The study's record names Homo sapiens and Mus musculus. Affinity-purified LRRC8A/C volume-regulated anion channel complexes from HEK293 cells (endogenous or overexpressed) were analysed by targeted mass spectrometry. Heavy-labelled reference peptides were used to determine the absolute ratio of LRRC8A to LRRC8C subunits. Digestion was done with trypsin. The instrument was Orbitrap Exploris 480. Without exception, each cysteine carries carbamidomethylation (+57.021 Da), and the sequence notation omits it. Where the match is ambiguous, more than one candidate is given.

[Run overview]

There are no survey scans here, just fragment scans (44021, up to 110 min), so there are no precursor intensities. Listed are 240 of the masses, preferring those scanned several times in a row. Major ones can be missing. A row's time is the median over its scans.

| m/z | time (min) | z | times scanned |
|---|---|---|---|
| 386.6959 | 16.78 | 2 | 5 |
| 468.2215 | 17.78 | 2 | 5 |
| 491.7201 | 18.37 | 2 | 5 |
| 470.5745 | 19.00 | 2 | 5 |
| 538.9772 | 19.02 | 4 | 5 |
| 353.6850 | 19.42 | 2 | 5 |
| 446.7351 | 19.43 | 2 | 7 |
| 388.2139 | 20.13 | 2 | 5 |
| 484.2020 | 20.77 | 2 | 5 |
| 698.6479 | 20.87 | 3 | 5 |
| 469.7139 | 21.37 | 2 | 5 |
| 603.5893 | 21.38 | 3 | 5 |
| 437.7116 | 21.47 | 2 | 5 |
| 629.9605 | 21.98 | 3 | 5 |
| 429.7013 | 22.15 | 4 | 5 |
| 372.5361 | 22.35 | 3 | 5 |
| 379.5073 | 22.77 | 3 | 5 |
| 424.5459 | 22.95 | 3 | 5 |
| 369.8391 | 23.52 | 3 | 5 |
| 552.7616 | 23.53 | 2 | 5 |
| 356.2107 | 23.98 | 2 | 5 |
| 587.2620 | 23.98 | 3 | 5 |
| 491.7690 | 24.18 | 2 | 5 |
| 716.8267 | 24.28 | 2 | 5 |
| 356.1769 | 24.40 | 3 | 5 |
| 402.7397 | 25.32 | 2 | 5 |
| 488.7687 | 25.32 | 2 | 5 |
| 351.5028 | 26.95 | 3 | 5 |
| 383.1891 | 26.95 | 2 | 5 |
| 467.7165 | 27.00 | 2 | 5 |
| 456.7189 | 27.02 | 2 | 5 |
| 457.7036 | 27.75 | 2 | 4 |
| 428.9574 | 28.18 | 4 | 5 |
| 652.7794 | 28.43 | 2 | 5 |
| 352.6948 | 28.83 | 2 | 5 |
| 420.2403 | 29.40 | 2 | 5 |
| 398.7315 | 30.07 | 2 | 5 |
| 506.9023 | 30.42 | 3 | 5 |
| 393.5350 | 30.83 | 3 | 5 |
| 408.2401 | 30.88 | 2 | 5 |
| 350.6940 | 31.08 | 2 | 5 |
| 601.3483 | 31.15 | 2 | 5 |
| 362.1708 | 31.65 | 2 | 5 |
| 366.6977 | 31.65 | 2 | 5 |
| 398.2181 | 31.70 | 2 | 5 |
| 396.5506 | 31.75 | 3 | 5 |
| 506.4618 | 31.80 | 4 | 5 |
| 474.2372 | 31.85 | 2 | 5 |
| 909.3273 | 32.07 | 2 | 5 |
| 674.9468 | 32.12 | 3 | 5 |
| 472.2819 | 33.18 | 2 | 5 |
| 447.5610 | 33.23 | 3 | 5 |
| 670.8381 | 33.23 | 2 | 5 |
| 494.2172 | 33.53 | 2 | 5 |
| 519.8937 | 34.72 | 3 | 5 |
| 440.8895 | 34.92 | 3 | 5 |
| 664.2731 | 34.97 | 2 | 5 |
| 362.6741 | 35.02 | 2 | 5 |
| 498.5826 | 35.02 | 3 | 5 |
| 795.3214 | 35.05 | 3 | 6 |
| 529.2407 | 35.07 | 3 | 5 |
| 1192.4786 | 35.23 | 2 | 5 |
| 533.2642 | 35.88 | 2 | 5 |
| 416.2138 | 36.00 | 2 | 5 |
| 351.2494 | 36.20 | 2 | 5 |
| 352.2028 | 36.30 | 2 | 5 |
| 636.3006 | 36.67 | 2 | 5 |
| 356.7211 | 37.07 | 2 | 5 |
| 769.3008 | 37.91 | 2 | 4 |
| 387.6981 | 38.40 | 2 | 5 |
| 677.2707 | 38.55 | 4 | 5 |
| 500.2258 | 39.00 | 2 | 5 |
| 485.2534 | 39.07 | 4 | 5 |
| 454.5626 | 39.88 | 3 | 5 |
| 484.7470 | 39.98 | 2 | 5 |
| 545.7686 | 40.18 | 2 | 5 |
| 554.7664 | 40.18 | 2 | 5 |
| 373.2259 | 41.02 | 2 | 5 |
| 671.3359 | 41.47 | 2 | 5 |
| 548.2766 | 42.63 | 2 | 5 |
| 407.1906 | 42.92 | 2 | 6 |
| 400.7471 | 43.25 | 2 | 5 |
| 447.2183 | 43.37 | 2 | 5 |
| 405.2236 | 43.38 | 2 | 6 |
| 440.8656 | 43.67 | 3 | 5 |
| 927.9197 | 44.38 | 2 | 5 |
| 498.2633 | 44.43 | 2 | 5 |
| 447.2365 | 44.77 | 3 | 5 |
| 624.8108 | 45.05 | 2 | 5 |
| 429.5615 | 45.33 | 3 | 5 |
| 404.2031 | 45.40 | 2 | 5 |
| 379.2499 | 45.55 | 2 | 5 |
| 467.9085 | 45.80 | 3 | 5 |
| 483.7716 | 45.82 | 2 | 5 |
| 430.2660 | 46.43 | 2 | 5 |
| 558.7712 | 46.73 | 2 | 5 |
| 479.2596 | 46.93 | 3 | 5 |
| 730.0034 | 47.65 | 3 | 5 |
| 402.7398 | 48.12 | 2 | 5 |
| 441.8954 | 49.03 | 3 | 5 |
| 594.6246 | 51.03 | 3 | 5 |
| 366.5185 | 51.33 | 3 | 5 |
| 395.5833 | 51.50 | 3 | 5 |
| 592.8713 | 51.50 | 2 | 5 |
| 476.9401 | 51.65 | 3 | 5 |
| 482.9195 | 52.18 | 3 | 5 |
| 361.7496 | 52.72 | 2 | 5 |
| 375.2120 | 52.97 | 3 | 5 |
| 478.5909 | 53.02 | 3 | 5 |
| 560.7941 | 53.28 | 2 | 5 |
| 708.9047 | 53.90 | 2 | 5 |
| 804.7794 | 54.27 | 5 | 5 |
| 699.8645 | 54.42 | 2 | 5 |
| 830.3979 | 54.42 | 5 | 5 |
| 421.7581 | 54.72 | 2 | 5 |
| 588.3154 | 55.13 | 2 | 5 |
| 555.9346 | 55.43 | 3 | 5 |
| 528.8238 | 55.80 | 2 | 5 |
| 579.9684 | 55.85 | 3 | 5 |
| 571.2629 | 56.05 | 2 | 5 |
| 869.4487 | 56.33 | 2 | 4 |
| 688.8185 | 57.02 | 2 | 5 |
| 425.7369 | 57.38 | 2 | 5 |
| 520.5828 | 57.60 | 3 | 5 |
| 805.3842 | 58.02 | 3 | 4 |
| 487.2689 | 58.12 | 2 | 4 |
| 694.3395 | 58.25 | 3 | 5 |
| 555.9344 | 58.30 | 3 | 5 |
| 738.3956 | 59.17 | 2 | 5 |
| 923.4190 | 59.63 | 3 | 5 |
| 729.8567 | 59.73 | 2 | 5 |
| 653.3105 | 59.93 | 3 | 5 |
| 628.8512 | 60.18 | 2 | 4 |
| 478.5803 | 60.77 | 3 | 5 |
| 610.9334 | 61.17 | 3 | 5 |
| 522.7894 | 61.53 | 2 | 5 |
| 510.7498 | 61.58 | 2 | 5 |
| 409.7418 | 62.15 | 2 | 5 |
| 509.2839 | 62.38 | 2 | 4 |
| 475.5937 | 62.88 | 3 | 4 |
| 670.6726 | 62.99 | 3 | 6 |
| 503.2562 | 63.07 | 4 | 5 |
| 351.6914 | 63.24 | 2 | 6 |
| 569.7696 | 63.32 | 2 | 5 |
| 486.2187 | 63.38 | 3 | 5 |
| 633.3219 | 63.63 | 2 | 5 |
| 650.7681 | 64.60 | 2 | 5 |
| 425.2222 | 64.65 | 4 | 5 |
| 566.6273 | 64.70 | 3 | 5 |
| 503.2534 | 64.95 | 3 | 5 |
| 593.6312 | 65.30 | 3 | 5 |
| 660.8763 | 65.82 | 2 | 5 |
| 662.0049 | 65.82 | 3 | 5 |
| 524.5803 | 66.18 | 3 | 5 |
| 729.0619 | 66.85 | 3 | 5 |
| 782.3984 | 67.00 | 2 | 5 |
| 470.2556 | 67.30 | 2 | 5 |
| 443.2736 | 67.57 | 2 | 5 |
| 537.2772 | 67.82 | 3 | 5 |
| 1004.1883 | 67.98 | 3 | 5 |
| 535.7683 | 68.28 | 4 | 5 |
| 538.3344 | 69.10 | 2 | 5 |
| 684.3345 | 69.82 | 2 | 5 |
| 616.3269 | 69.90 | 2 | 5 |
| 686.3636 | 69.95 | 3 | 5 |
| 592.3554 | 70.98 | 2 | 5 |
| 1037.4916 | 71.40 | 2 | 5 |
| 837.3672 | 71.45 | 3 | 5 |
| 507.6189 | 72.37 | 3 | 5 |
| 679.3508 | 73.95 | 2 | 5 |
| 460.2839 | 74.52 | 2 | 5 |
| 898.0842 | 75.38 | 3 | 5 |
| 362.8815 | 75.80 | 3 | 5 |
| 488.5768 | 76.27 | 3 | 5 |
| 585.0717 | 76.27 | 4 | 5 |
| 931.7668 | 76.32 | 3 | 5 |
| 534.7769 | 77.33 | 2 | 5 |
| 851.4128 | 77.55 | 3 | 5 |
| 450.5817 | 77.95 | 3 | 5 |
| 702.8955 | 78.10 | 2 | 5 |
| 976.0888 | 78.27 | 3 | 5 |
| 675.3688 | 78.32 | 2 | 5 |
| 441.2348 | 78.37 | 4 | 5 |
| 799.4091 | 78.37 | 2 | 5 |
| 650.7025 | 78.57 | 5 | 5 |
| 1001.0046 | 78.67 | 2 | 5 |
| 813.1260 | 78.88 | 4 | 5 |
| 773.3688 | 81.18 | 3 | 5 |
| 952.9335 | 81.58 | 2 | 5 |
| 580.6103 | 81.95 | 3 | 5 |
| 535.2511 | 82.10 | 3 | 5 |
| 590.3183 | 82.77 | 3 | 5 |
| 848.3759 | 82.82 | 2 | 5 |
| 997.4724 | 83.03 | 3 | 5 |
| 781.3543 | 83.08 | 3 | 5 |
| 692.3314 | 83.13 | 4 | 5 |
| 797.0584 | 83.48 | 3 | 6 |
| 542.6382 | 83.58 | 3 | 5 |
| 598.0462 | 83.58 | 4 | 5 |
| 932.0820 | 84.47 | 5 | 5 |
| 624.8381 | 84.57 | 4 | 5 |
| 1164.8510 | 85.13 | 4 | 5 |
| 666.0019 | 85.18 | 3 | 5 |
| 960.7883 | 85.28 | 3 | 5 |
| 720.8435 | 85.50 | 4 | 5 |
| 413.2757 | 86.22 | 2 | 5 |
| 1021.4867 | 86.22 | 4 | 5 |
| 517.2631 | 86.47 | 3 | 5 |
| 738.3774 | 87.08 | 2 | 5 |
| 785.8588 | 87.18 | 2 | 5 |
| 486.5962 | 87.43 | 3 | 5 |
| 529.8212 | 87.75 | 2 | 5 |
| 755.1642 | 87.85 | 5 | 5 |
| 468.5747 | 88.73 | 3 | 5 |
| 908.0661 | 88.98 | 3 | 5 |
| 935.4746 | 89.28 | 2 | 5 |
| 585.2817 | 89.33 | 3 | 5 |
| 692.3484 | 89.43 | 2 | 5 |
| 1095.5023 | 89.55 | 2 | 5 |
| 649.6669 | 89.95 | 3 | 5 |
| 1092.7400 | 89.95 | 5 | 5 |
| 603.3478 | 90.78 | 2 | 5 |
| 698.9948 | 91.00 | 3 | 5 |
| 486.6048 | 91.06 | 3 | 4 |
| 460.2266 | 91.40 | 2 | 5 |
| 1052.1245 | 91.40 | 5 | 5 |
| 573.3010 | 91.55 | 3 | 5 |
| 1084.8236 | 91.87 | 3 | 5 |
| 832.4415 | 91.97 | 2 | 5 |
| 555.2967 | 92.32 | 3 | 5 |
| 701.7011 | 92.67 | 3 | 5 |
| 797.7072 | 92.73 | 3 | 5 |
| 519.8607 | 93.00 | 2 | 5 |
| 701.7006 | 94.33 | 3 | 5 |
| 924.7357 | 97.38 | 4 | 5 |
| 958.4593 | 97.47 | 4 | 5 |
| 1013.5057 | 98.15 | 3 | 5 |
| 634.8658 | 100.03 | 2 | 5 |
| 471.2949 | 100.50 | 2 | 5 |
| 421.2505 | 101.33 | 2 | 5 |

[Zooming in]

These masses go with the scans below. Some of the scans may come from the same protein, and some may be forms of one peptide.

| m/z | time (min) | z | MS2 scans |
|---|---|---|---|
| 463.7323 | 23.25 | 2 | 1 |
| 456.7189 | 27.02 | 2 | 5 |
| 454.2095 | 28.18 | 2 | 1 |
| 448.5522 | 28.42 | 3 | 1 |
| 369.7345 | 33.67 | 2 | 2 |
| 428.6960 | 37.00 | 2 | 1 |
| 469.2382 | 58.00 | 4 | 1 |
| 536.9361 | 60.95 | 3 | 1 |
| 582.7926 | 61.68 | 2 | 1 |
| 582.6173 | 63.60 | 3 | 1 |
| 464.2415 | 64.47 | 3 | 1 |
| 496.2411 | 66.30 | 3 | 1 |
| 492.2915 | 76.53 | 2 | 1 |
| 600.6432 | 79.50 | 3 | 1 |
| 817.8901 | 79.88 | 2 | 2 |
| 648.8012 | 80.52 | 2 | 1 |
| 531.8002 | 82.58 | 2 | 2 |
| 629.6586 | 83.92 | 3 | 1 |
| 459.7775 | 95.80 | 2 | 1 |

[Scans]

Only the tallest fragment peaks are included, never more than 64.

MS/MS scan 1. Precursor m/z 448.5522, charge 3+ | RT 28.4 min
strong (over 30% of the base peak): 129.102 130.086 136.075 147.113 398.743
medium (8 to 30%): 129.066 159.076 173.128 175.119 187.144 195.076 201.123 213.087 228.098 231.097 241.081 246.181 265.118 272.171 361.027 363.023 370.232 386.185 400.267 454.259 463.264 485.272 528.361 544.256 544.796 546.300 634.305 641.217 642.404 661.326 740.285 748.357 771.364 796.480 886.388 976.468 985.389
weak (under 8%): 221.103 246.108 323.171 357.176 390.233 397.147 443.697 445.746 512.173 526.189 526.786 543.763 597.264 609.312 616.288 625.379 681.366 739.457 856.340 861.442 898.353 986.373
Identified fragments: y1-H2O (129.102), y1-NH3 (130.086), y1 (147.113), a2 (173.128), b2 (201.123), int. SSA-H2O (228.098), int. SSA (246.108), y2 (246.181), y7++ (386.185), int. DHGS (397.147), y8++ (443.697), y6-H2O (616.288), y6 (634.305), y7 (771.364), y8 (886.388)
Top hit: LSSAVDHGSDEVK - confident, 99%
Source protein: T-complex protein 1 subunit beta (CCT2, P78371)

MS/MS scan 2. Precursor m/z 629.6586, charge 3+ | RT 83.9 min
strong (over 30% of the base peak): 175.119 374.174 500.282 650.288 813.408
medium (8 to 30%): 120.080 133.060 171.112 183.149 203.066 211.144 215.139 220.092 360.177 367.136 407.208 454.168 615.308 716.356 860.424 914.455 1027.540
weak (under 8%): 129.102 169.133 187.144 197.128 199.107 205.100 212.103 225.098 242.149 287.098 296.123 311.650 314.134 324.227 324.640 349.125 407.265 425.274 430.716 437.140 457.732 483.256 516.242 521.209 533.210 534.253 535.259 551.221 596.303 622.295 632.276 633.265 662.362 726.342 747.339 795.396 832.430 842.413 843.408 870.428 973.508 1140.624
Identified fragments: int. PV-CO (169.133), int. TP-CO (171.112), y1 (175.119), int. PI-CO (183.149), int. IT-CO (187.144), int. PV (197.128), int. TP (199.107), int. PI (211.144), int. IT (215.139), int. HS (225.098), int. PTD-H2O (296.123), int. PTD (314.134), int. PII (324.227), b3-H2O (349.125), b3 (367.136), b7++ (374.174), y7++ (407.208), int. PVPI (407.265), int. PIIT (425.274), b8++ (430.716), b4-NH3 (437.140), b4 (454.168), y8++ (457.732), y4-NH3 (483.256), y4 (500.282), b5-H2O (533.210), b5 (551.221), y5 (615.308), a6 (622.295), b6-H2O (632.276), b6-NH3 (633.265), b6 (650.288), y6 (716.356), b7 (747.339), y7-H2O (795.396), y7 (813.408), a8 (832.430), b8-H2O (842.413), b8 (860.424), y8 (914.455), b9 (973.508), y9 (1027.540), y10 (1140.624)
Top hit: DNHSPVPIITPTDPIDR - confident, 99%
Source protein: Acetyl-CoA carboxylase 2 (ACACB, O00763)

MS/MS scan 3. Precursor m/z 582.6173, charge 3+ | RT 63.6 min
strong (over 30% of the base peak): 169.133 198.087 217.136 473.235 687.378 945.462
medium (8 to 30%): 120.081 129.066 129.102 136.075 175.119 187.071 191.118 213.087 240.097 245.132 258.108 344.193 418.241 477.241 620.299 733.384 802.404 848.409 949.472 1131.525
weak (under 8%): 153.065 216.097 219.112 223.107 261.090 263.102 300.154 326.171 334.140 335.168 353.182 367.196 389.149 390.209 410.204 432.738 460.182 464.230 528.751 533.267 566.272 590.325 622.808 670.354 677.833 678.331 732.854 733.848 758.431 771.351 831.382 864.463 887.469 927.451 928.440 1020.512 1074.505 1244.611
Identified fragments: y1 (175.119), a2 (217.136), b2 (245.132), int. LGE (300.154), int. PDL (326.171), y6++ (367.196), int. MEQ (389.149), y3 (418.241), y8-H2O++ (464.230), y8++ (473.235), y9-H2O++ (528.751), y4 (533.267), y10++ (566.272), y5 (620.299), y11++ (622.808), y12-H2O++ (677.833), y12-NH3++ (678.331), y6 (733.384), y7-NH3 (831.382), y7 (848.409), y8-H2O (927.451), y8-NH3 (928.440), y8 (945.462), y9 (1074.505), y10 (1131.525), y11 (1244.611)
Top hit: LMEQLGEPDLSDKDR - confident, 99%
Source protein: Acetyl-CoA carboxylase 2 (ACACB, O00763)
Likely also present: GSAFDPLSQSR [z=2] - b3 (216.097), y3 (390.209), y4 (477.241), y5 (590.325), y6 (687.378), y7 (802.404), y8 (949.472), y9 (1020.512)

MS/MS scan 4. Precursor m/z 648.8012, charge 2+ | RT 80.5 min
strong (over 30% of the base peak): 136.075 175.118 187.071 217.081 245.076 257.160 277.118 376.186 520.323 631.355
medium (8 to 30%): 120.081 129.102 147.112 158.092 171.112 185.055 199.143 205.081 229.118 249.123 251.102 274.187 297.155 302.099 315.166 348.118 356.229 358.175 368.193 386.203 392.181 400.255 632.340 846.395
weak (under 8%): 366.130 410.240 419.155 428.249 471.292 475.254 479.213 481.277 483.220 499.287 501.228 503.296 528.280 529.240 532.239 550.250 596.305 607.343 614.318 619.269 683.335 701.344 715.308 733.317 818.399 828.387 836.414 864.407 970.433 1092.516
Identified fragments: immonium Y (136.075), b2 (171.112), y2-H2O (187.071), y2 (205.081), b4-H2O (297.155), y3-H2O (302.099), b4 (315.166), int. DSY-H2O (348.118), int. DSY (366.130), int. YLD (392.181), a5 (400.255), b5-H2O (410.240), b5 (428.249), a6 (471.292), int. DSYL (479.213), b6-H2O (481.277), b6 (499.287), b7-H2O (596.305), b7 (614.318), b8-H2O (683.335), b8 (701.344), a9 (836.414), b9-H2O (846.395), b9 (864.407), b11 (1092.516)
Top hit: LGGSLADSYLDEG - confident, 99%
Source protein: T-complex protein 1 subunit beta (CCT2, P78371)

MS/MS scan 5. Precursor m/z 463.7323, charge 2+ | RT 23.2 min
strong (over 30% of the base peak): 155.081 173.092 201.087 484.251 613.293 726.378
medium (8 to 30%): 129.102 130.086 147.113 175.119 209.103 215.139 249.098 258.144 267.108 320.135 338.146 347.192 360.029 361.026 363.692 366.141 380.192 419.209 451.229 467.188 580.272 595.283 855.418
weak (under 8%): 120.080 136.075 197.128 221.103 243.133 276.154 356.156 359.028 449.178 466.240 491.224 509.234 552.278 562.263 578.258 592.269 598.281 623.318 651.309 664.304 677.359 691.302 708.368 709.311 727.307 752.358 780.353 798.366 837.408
Identified fragments: y1-H2O (129.102), y1-NH3 (130.086), y1 (147.113), a2 (173.092), b2 (201.087), int. HA (209.103), int. EI-CO (215.139), int. EI (243.133), int. EH-H2O (249.098), y2-H2O (258.144), int. EH (267.108), y2 (276.154), int. EHA-H2O (320.135), int. EHA (338.146), y3 (347.192), y6++ (363.692), int. IEH (380.192), y7-H2O++ (419.209), int. IEHA (451.229), y4-H2O (466.240), int. EHAE (467.188), y4 (484.251), int. EIEH (509.234), a5 (552.278), b5-H2O (562.263), b5 (580.272), y5-H2O (595.283), y5 (613.293), a6 (623.318), b6 (651.309), y6-H2O (708.368), y6 (726.378), a7 (752.358), b7 (780.353), y7-H2O (837.408), y7 (855.418)
Top hit: AEIEHAEK - confident, 99%
Source protein: T-complex protein 1 subunit beta (CCT2, P78371)

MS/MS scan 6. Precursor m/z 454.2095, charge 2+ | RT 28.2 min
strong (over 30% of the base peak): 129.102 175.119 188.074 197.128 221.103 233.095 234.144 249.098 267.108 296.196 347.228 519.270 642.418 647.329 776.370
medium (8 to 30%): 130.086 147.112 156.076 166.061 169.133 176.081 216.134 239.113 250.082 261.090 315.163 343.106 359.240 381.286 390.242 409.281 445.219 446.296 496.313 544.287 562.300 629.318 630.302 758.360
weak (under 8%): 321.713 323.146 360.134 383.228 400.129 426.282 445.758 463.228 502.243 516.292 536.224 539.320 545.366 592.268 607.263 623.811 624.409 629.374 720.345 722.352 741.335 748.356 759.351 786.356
Identified fragments: y1 (175.119), a2 (233.095), b2 (261.090), y3 (359.240), int. QCA (360.134), y4-NH3 (502.243), y4 (519.270), y5-NH3 (630.302), y5 (647.329), y6-H2O (758.360), y6-NH3 (759.351), y6 (776.370)
Top hit: MEQCAIR - confident, 99%
Source protein: Acetyl-CoA carboxylase 2 (ACACB, O00763)

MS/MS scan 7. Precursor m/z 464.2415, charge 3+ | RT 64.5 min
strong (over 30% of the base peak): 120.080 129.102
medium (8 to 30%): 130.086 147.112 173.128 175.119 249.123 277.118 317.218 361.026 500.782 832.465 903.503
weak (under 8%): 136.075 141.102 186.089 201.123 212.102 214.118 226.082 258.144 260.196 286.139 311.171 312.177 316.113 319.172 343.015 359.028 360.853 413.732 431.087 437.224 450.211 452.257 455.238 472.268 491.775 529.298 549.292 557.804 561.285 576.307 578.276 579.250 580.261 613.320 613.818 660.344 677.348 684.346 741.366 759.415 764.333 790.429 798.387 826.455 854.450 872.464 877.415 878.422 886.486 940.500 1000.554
Identified fragments: immonium F (120.080), y1-H2O (129.102), y1-NH3 (130.086), y1 (147.112), int. NP (212.102), a2 (249.123), y2 (260.196), b2 (277.118), int. DGL (286.139), y3 (317.218), y8++ (452.257), int. PAFR (472.268), y9-H2O++ (491.775), y9++ (500.782), y5 (529.298), y10-NH3++ (549.292), y10++ (557.804), y11-H2O++ (613.320), y11-H2O++ 13C (613.818), int. PAFRPD (684.346), y7 (832.465), y8 (903.503), y9 (1000.554)
Top hit: FENPAFRPDGLK - confident, 99%
Source protein: Elongator complex protein 3 (ELP3, Q9H9T3)

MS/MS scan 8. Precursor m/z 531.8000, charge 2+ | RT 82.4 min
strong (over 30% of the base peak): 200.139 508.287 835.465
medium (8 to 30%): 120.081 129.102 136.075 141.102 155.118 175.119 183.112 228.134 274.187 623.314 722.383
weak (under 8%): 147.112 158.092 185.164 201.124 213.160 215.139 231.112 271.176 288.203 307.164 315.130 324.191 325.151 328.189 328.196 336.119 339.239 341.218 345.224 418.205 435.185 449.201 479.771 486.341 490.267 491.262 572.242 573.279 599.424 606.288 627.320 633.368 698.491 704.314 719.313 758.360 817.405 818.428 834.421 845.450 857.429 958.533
Identified fragments: immonium Y (136.075), y1-NH3 (158.092), y1 (175.119), int. LV-CO (185.164), a2 (200.139), int. LV (213.160), b2 (228.134), y2-NH3 (271.176), y2 (288.203), b3-NH3 (324.191), int. LVD (328.189), y3-NH3 (328.196), int. DYG (336.119), b3 (341.218), y3 (345.224), int. VDYG (435.185), int. DYGL (449.201), y4-NH3 (491.262), y4 (508.287), y5-NH3 (606.288), y5 (623.314), y6 (722.383), y7 (835.465)
Top hit: NILVDYGLR - confident, 99%
Source protein: Acetyl-CoA carboxylase 2 (ACACB, O00763)

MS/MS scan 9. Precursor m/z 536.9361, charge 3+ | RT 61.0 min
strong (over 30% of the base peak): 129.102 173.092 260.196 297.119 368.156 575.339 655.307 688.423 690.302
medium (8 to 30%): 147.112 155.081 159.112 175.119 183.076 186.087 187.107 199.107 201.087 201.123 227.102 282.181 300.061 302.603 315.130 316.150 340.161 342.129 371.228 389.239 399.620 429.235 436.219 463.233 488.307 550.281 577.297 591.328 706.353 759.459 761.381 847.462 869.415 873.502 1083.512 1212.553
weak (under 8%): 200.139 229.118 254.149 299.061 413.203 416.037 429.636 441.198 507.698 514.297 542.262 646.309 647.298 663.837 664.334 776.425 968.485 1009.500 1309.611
Identified fragments: y1-H2O (129.102), y1 (147.112), b2 (201.123), b3-H2O (282.181), y4 (463.233), y9++ (542.262), y5 (591.328), y11++ (655.307), y6 (706.353), y7 (869.415), y8 (968.485), y9 (1083.512), y10 (1212.553), y11 (1309.611)
Top hit: ISVPEDVYDKGCVK - confident, 99%
Source protein: Acetyl-CoA carboxylase 2 (ACACB, O00763)
Likely also present: EANAISVELK [z=2] - b2 (201.087), y2 (260.196), b3 (315.130), y3 (389.239), y4 (488.307), y5 (575.339), y6 (688.423), y7 (759.459), y8 (873.502)

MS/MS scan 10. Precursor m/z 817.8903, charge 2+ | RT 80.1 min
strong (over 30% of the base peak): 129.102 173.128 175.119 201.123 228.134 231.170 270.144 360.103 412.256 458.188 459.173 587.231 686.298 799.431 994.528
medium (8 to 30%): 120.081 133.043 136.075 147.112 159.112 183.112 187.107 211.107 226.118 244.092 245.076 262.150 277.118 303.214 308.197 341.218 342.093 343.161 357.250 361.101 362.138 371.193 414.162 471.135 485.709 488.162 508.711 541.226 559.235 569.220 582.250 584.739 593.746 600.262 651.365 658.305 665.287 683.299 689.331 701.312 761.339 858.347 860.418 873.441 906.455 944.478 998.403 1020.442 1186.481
Identified fragments: b2-NH3 (211.107), b2 (228.134), y2 (231.170), int. DDE-H2O (342.093), b3 (343.161), int. DDE (360.103), b4 (458.188), int. DDEV (459.173), int. QDDE (488.162), a5 (559.235), b5-H2O (569.220), b5 (587.231), a6 (658.305), b6 (686.298), b8 (858.347), b10-H2O (998.403), b12-H2O (1186.481)
Top hit: VQDDEVGDGTTSVTVL - fairly confident, 90%
Source protein: T-complex protein 1 subunit beta (CCT2, P78371)

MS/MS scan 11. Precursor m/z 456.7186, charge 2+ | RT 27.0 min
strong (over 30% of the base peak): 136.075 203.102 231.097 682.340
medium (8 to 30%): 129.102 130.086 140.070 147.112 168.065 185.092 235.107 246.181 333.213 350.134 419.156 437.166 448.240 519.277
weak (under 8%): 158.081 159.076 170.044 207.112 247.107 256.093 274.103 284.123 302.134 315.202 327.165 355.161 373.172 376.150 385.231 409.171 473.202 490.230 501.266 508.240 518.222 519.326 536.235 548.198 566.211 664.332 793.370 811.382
Identified fragments: y1-H2O (129.102), y1-NH3 (130.086), immonium Y (136.075), y1 (147.112), a2 (203.102), int. AY-CO (207.112), b2 (231.097), int. AY (235.107), y2 (246.181), b3-H2O (284.123), b3 (302.134), int. AYSD (437.166), y4 (448.240), y6-H2O (664.332), y6 (682.340), y7-H2O (793.370), y7 (811.382)
Top hit: TEAYSDVK - fairly confident, 95%
Source protein: Potassium channel tetramerisation domain containing 10 (Kctd10, S4R2A3, Mus musculus)

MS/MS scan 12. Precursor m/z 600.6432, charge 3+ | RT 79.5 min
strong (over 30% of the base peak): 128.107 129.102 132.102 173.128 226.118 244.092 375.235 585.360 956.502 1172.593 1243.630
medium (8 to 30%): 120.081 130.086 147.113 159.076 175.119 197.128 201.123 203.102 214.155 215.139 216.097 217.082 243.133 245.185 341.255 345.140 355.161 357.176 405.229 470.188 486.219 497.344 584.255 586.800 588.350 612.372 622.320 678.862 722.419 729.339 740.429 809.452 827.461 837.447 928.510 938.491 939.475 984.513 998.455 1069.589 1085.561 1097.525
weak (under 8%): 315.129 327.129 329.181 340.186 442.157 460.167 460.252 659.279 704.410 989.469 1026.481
Identified fragments: immonium F (120.081), y1-H2O (129.102), y1-NH3 (130.086), y1 (147.113), a2 (173.128), b2 (201.123), int. TGG (216.097), int. GGE (244.092), int. PEL (340.186), y3-H2O (341.255), int. TGGE (345.140), int. GGEI (357.176), y5 (585.360), y10++ (586.800), y11++ (622.320), y12++ (678.862), y6-H2O (704.410), y6 (722.419), y7 (837.447), y8 (984.513), y9 (1085.561), y10 (1172.593), y11 (1243.630)
Top hit: VTGGEIASTFDHPELVK - confident, 99%
Source protein: T-complex protein 1 subunit beta (CCT2, P78371)

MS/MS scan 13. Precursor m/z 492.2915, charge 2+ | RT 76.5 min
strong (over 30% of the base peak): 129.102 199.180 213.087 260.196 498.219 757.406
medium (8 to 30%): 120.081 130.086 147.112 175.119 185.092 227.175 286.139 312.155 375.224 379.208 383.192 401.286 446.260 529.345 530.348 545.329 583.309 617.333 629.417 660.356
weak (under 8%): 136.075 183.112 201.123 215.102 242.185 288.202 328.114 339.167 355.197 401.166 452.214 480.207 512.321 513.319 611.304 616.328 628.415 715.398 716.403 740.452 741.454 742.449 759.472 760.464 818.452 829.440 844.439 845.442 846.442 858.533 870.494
Identified fragments: y1-H2O (129.102), y1-NH3 (130.086), y1 (147.112), int. PD-CO (185.092), a2 (199.180), int. PD (213.087), int. DV (215.102), b2 (227.175), y2-H2O (242.185), y2 (260.196), int. DVA (286.139), int. PDV (312.155), y3 (375.224), y7++ (379.208), int. PDVA (383.192), int. DVAD (401.166), y4 (446.260), int. PDVAD (498.219), y5 (545.329), int. PDVADL (611.304), y6 (660.356), y7 (757.406), y8 (870.494)
Top hit: IIPDVADLK - confident, 99%
Source protein: Protein EFR3 homolog A (EFR3A, Q14156)

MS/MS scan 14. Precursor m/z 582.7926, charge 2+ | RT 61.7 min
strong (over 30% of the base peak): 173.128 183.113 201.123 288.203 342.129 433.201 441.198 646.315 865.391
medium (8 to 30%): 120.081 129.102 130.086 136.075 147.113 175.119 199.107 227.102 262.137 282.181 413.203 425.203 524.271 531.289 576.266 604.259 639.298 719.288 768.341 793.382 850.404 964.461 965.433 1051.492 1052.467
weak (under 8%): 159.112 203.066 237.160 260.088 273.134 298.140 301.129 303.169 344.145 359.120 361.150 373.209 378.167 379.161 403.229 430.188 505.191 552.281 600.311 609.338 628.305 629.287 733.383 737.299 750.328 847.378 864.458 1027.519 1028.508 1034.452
Compared with scan 9, this peptide measures about 444.22 Da lighter. The peaks in common include scan 9's b2 and y1. Moved by the same mass: scan 9's y6 to 262.137 (y2 here), y7 to 425.203 (y3 here), y8 to 524.271 (y4 here), y9 to 639.298 (y5 here), y10 to 768.341 (y6 here).
Identified fragments: y1-H2O (129.102), y1-NH3 (130.086), immonium Y (136.075), y1 (147.113), a2 (173.128), b2-H2O (183.113), int. PE-CO (199.107), b2 (201.123), int. PE (227.102), y2 (262.137), b3-H2O (282.181), int. PED (342.129), int. EDV (344.145), int. DVY (378.167), int. SVPE (413.203), y3 (425.203), y7++ (433.201), int. VPED (441.198), y4 (524.271), int. PEDVY (604.259), y5 (639.298), int. PEDVYD (719.288), y6-H2O (750.328), y6 (768.341), y7-H2O (847.378), y7 (865.391), y8 (964.461), y9 (1051.492)
Top hit: ISVPEDVYDK - confident, 99%
Source protein: Acetyl-CoA carboxylase 2 (ACACB, O00763)

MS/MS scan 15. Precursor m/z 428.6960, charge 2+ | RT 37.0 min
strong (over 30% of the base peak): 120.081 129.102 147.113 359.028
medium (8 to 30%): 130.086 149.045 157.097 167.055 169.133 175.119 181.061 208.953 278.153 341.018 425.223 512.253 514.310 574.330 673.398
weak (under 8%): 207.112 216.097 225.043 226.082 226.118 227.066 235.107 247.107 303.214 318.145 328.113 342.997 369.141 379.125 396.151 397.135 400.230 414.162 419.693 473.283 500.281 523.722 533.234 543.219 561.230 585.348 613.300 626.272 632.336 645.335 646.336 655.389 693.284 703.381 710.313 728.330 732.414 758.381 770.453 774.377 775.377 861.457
Identified fragments: immonium F (120.081), y1-H2O (129.102), y1-NH3 (130.086), y1 (147.113), a2 (216.097), b2-H2O (226.082), b2-NH3 (227.066), y2 (278.153), b3-NH3 (328.113), b4-H2O (414.162), p-H2O++ (419.693), y3 (425.223), y4 (512.253), b5-H2O (561.230), y5 (613.300), y6-H2O (710.313), y6 (728.330)
Top hit: QDTSFMK - confident, 99%
Source protein: Protein EFR3 homolog A (EFR3A, Q14156)

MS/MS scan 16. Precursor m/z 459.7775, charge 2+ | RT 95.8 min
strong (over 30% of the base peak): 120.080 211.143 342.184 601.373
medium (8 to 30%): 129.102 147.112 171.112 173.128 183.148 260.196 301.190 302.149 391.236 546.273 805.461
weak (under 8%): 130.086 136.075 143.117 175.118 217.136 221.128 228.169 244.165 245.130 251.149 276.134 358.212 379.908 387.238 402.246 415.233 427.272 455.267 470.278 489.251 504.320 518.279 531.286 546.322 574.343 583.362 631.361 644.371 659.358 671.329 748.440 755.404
Identified fragments: immonium F (120.080), y1-H2O (129.102), y1-NH3 (130.086), a2 (143.117), y1 (147.112), b2 (171.112), int. PL-CO (183.148), int. PL (211.143), int. FP (245.130), y2 (260.196), y5++ (301.190), int. GFP (302.149), int. PLM (342.184), int. FPL (358.212), a4 (387.238), y3 (391.236), b4 (415.233), int. PLMI (455.267), int. FPLM (489.251), y4 (504.320), y5 (601.373), a6 (631.361), b6 (659.358), y6 (748.440), y7 (805.461)
Top hit: IGFPLMIK - confident, 99%
Source protein: Acetyl-CoA carboxylase 2 (ACACB, O00763)

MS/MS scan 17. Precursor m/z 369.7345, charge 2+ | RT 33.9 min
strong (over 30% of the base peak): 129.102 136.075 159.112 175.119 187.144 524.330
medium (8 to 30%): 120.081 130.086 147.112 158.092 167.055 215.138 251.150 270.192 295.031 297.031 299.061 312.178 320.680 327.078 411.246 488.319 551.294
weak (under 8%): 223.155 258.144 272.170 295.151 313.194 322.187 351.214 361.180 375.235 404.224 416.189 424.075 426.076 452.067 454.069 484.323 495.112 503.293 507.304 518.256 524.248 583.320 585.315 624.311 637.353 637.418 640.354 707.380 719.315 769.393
Identified fragments: none made
Top hit: no peptide assigned

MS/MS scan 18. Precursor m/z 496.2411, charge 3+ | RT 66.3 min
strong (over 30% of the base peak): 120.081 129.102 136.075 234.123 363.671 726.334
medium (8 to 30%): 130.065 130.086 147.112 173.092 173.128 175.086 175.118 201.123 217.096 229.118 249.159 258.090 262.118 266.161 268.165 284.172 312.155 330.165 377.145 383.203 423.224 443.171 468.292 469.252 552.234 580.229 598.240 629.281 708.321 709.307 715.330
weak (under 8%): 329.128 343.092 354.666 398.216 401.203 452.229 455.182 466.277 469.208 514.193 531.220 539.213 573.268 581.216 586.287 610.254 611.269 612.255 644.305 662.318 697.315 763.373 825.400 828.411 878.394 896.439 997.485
Identified fragments: immonium F (120.081), y1-H2O (129.102), y1-NH3 (130.086), y1 (147.112), int. TA (173.092), int. DL-CO (201.123), int. DL (229.118), a2 (234.123), int. PC (258.090), b2 (262.118), y2-H2O (266.161), int. AVP (268.165), y2 (284.172), int. DLT-H2O (312.155), int. PCA (329.128), int. DLT (330.165), y6++ (363.671), b3 (377.145), y3 (398.216), int. DLTA (401.203), int. PCAN (443.171), y4-NH3 (452.229), y4 (469.252), b5-H2O (573.268), int. PCANH (580.229), y5-NH3 (612.255), y5 (629.281), b6-H2O (644.305), b6 (662.318), y6-NH3 (709.307), y6 (726.334), y7 (825.400), y8 (896.439), y9 (997.485)
Top hit: NFDLTAVPCANHK - confident, 99%
Source protein: Acetyl-CoA carboxylase 2 (ACACB, O00763)

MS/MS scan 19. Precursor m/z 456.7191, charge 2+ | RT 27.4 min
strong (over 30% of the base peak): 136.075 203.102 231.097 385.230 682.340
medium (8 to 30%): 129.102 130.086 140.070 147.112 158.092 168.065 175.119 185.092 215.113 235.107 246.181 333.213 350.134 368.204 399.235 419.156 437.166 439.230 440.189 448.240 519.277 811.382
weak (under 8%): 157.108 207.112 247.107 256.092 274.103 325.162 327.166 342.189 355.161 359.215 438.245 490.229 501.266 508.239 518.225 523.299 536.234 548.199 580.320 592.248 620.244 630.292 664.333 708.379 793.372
Same precursor as scan 11 and at about the same time. Recurring here: that scan's b2, y1, y2, y4, y6 and y7.
Identified fragments: y1-H2O (129.102), y1-NH3 (130.086), immonium Y (136.075), y1 (147.112), a2 (203.102), int. AY-CO (207.112), b2 (231.097), int. AY (235.107), y2 (246.181), int. AYSD (437.166), y4 (448.240), y6-H2O (664.333), y6 (682.340), y7-H2O (793.372), y7 (811.382)
Top hit: TEAYSDVK - leaning, 75% or TEYASDVK - doubtful, 20%
Source protein: Potassium channel tetramerisation domain containing 10 (Kctd10, S4R2A3, Mus musculus), if the peptide is right

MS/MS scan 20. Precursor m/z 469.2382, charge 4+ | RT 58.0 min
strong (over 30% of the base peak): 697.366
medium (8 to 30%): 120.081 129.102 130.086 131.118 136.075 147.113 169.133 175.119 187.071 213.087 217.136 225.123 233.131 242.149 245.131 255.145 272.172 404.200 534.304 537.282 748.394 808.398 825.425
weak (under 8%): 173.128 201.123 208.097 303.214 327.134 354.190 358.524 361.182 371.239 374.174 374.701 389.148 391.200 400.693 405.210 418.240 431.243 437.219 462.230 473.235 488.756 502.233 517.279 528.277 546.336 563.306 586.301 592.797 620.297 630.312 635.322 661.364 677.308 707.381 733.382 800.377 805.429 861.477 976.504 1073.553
Against scan 3, this peptide measures about 128.09 Da heavier. Recurring here: scan 3's b2. Shifted by that mass: scan 3's y1 to 303.214 (y2 here), y3 to 546.336 (y4 here), y4 to 661.364 (y5 here), y5 to 748.394 (y6 here), y6 to 861.477 (y7 here).
Identified fragments: y1-H2O (129.102), y1-NH3 (130.086), y1 (147.113), a2 (217.136), b2 (245.131), y2 (303.214), y9+++ (358.524), b3 (374.174), y6++ (374.701), int. MEQ (389.148), y3 (418.240), y7++ (431.243), y8++ (488.756), b4 (502.233), y9-H2O++ (528.277), y9++ (537.282), y4 (546.336), y10-H2O++ (592.797), y11++ (630.312), y5 (661.364), y6 (748.394), y7 (861.477), y8 (976.504), y9 (1073.553)
Top hit: LMEQLGEPDLSDKDRK - confident, 99%
Source protein: Acetyl-CoA carboxylase 2 (ACACB, O00763)
Likely also present: LQYYVPR [z=2] - y1 (175.119), b2 (242.149), y2 (272.172), y3 (371.239), b3 (405.210), y4 (534.304), y5 (697.366), y6 (825.425)

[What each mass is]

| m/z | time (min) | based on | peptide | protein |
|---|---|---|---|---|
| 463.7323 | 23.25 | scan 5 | AEIEHAEK | CCT2 |
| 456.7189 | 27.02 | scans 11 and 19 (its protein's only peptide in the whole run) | TEAYSDVK | Kctd10 (rests on one peptide) |
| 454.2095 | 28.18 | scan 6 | MEQCAIR | ACACB |
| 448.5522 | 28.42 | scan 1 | LSSAVDHGSDEVK | CCT2 |
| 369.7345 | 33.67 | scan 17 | unlabelled | - |
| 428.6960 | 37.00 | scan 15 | QDTSFMK | EFR3A |
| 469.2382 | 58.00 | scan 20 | LMEQLGEPDLSDKDRK | ACACB |
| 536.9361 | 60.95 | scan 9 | ISVPEDVYDKGCVK | ACACB |
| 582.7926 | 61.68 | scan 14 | ISVPEDVYDK | ACACB |
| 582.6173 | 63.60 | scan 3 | LMEQLGEPDLSDKDR | ACACB |
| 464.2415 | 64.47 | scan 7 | FENPAFRPDGLK | ELP3 |
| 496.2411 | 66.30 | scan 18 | NFDLTAVPCANHK | ACACB |
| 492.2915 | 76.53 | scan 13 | IIPDVADLK | EFR3A |
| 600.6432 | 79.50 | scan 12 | VTGGEIASTFDHPELVK | CCT2 |
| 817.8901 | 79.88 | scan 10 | VQDDEVGDGTTSVTVL | CCT2 |
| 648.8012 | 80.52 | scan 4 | LGGSLADSYLDEG | CCT2 |
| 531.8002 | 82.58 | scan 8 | NILVDYGLR | ACACB |
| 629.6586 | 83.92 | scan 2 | DNHSPVPIITPTDPIDR | ACACB |
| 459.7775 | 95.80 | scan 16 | IGFPLMIK | ACACB |

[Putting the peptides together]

- Scans 1, 4, 5, 10 and 12: 5 peptides of T-complex protein 1 subunit beta (CCT2, P78371). These scans cover residues 90-105, 142-154, 205-217, 265-272 and 326-342 of its 535 residues.
- Scans 2, 3, 6, 8, 9, 14, 16, 18 and 20: 9 peptides of Acetyl-CoA carboxylase 2 (ACACB, O00763). These scans cover residues 422-435, 447-454, 547-553, 1451-1459, 1507-1519, 2016-2032 and 2258-2273 of its 2458 residues.
- Scans 13 and 15: 2 peptides of Protein EFR3 homolog A (EFR3A, Q14156). These scans cover residues 501-509 and 518-524 of its 821 residues.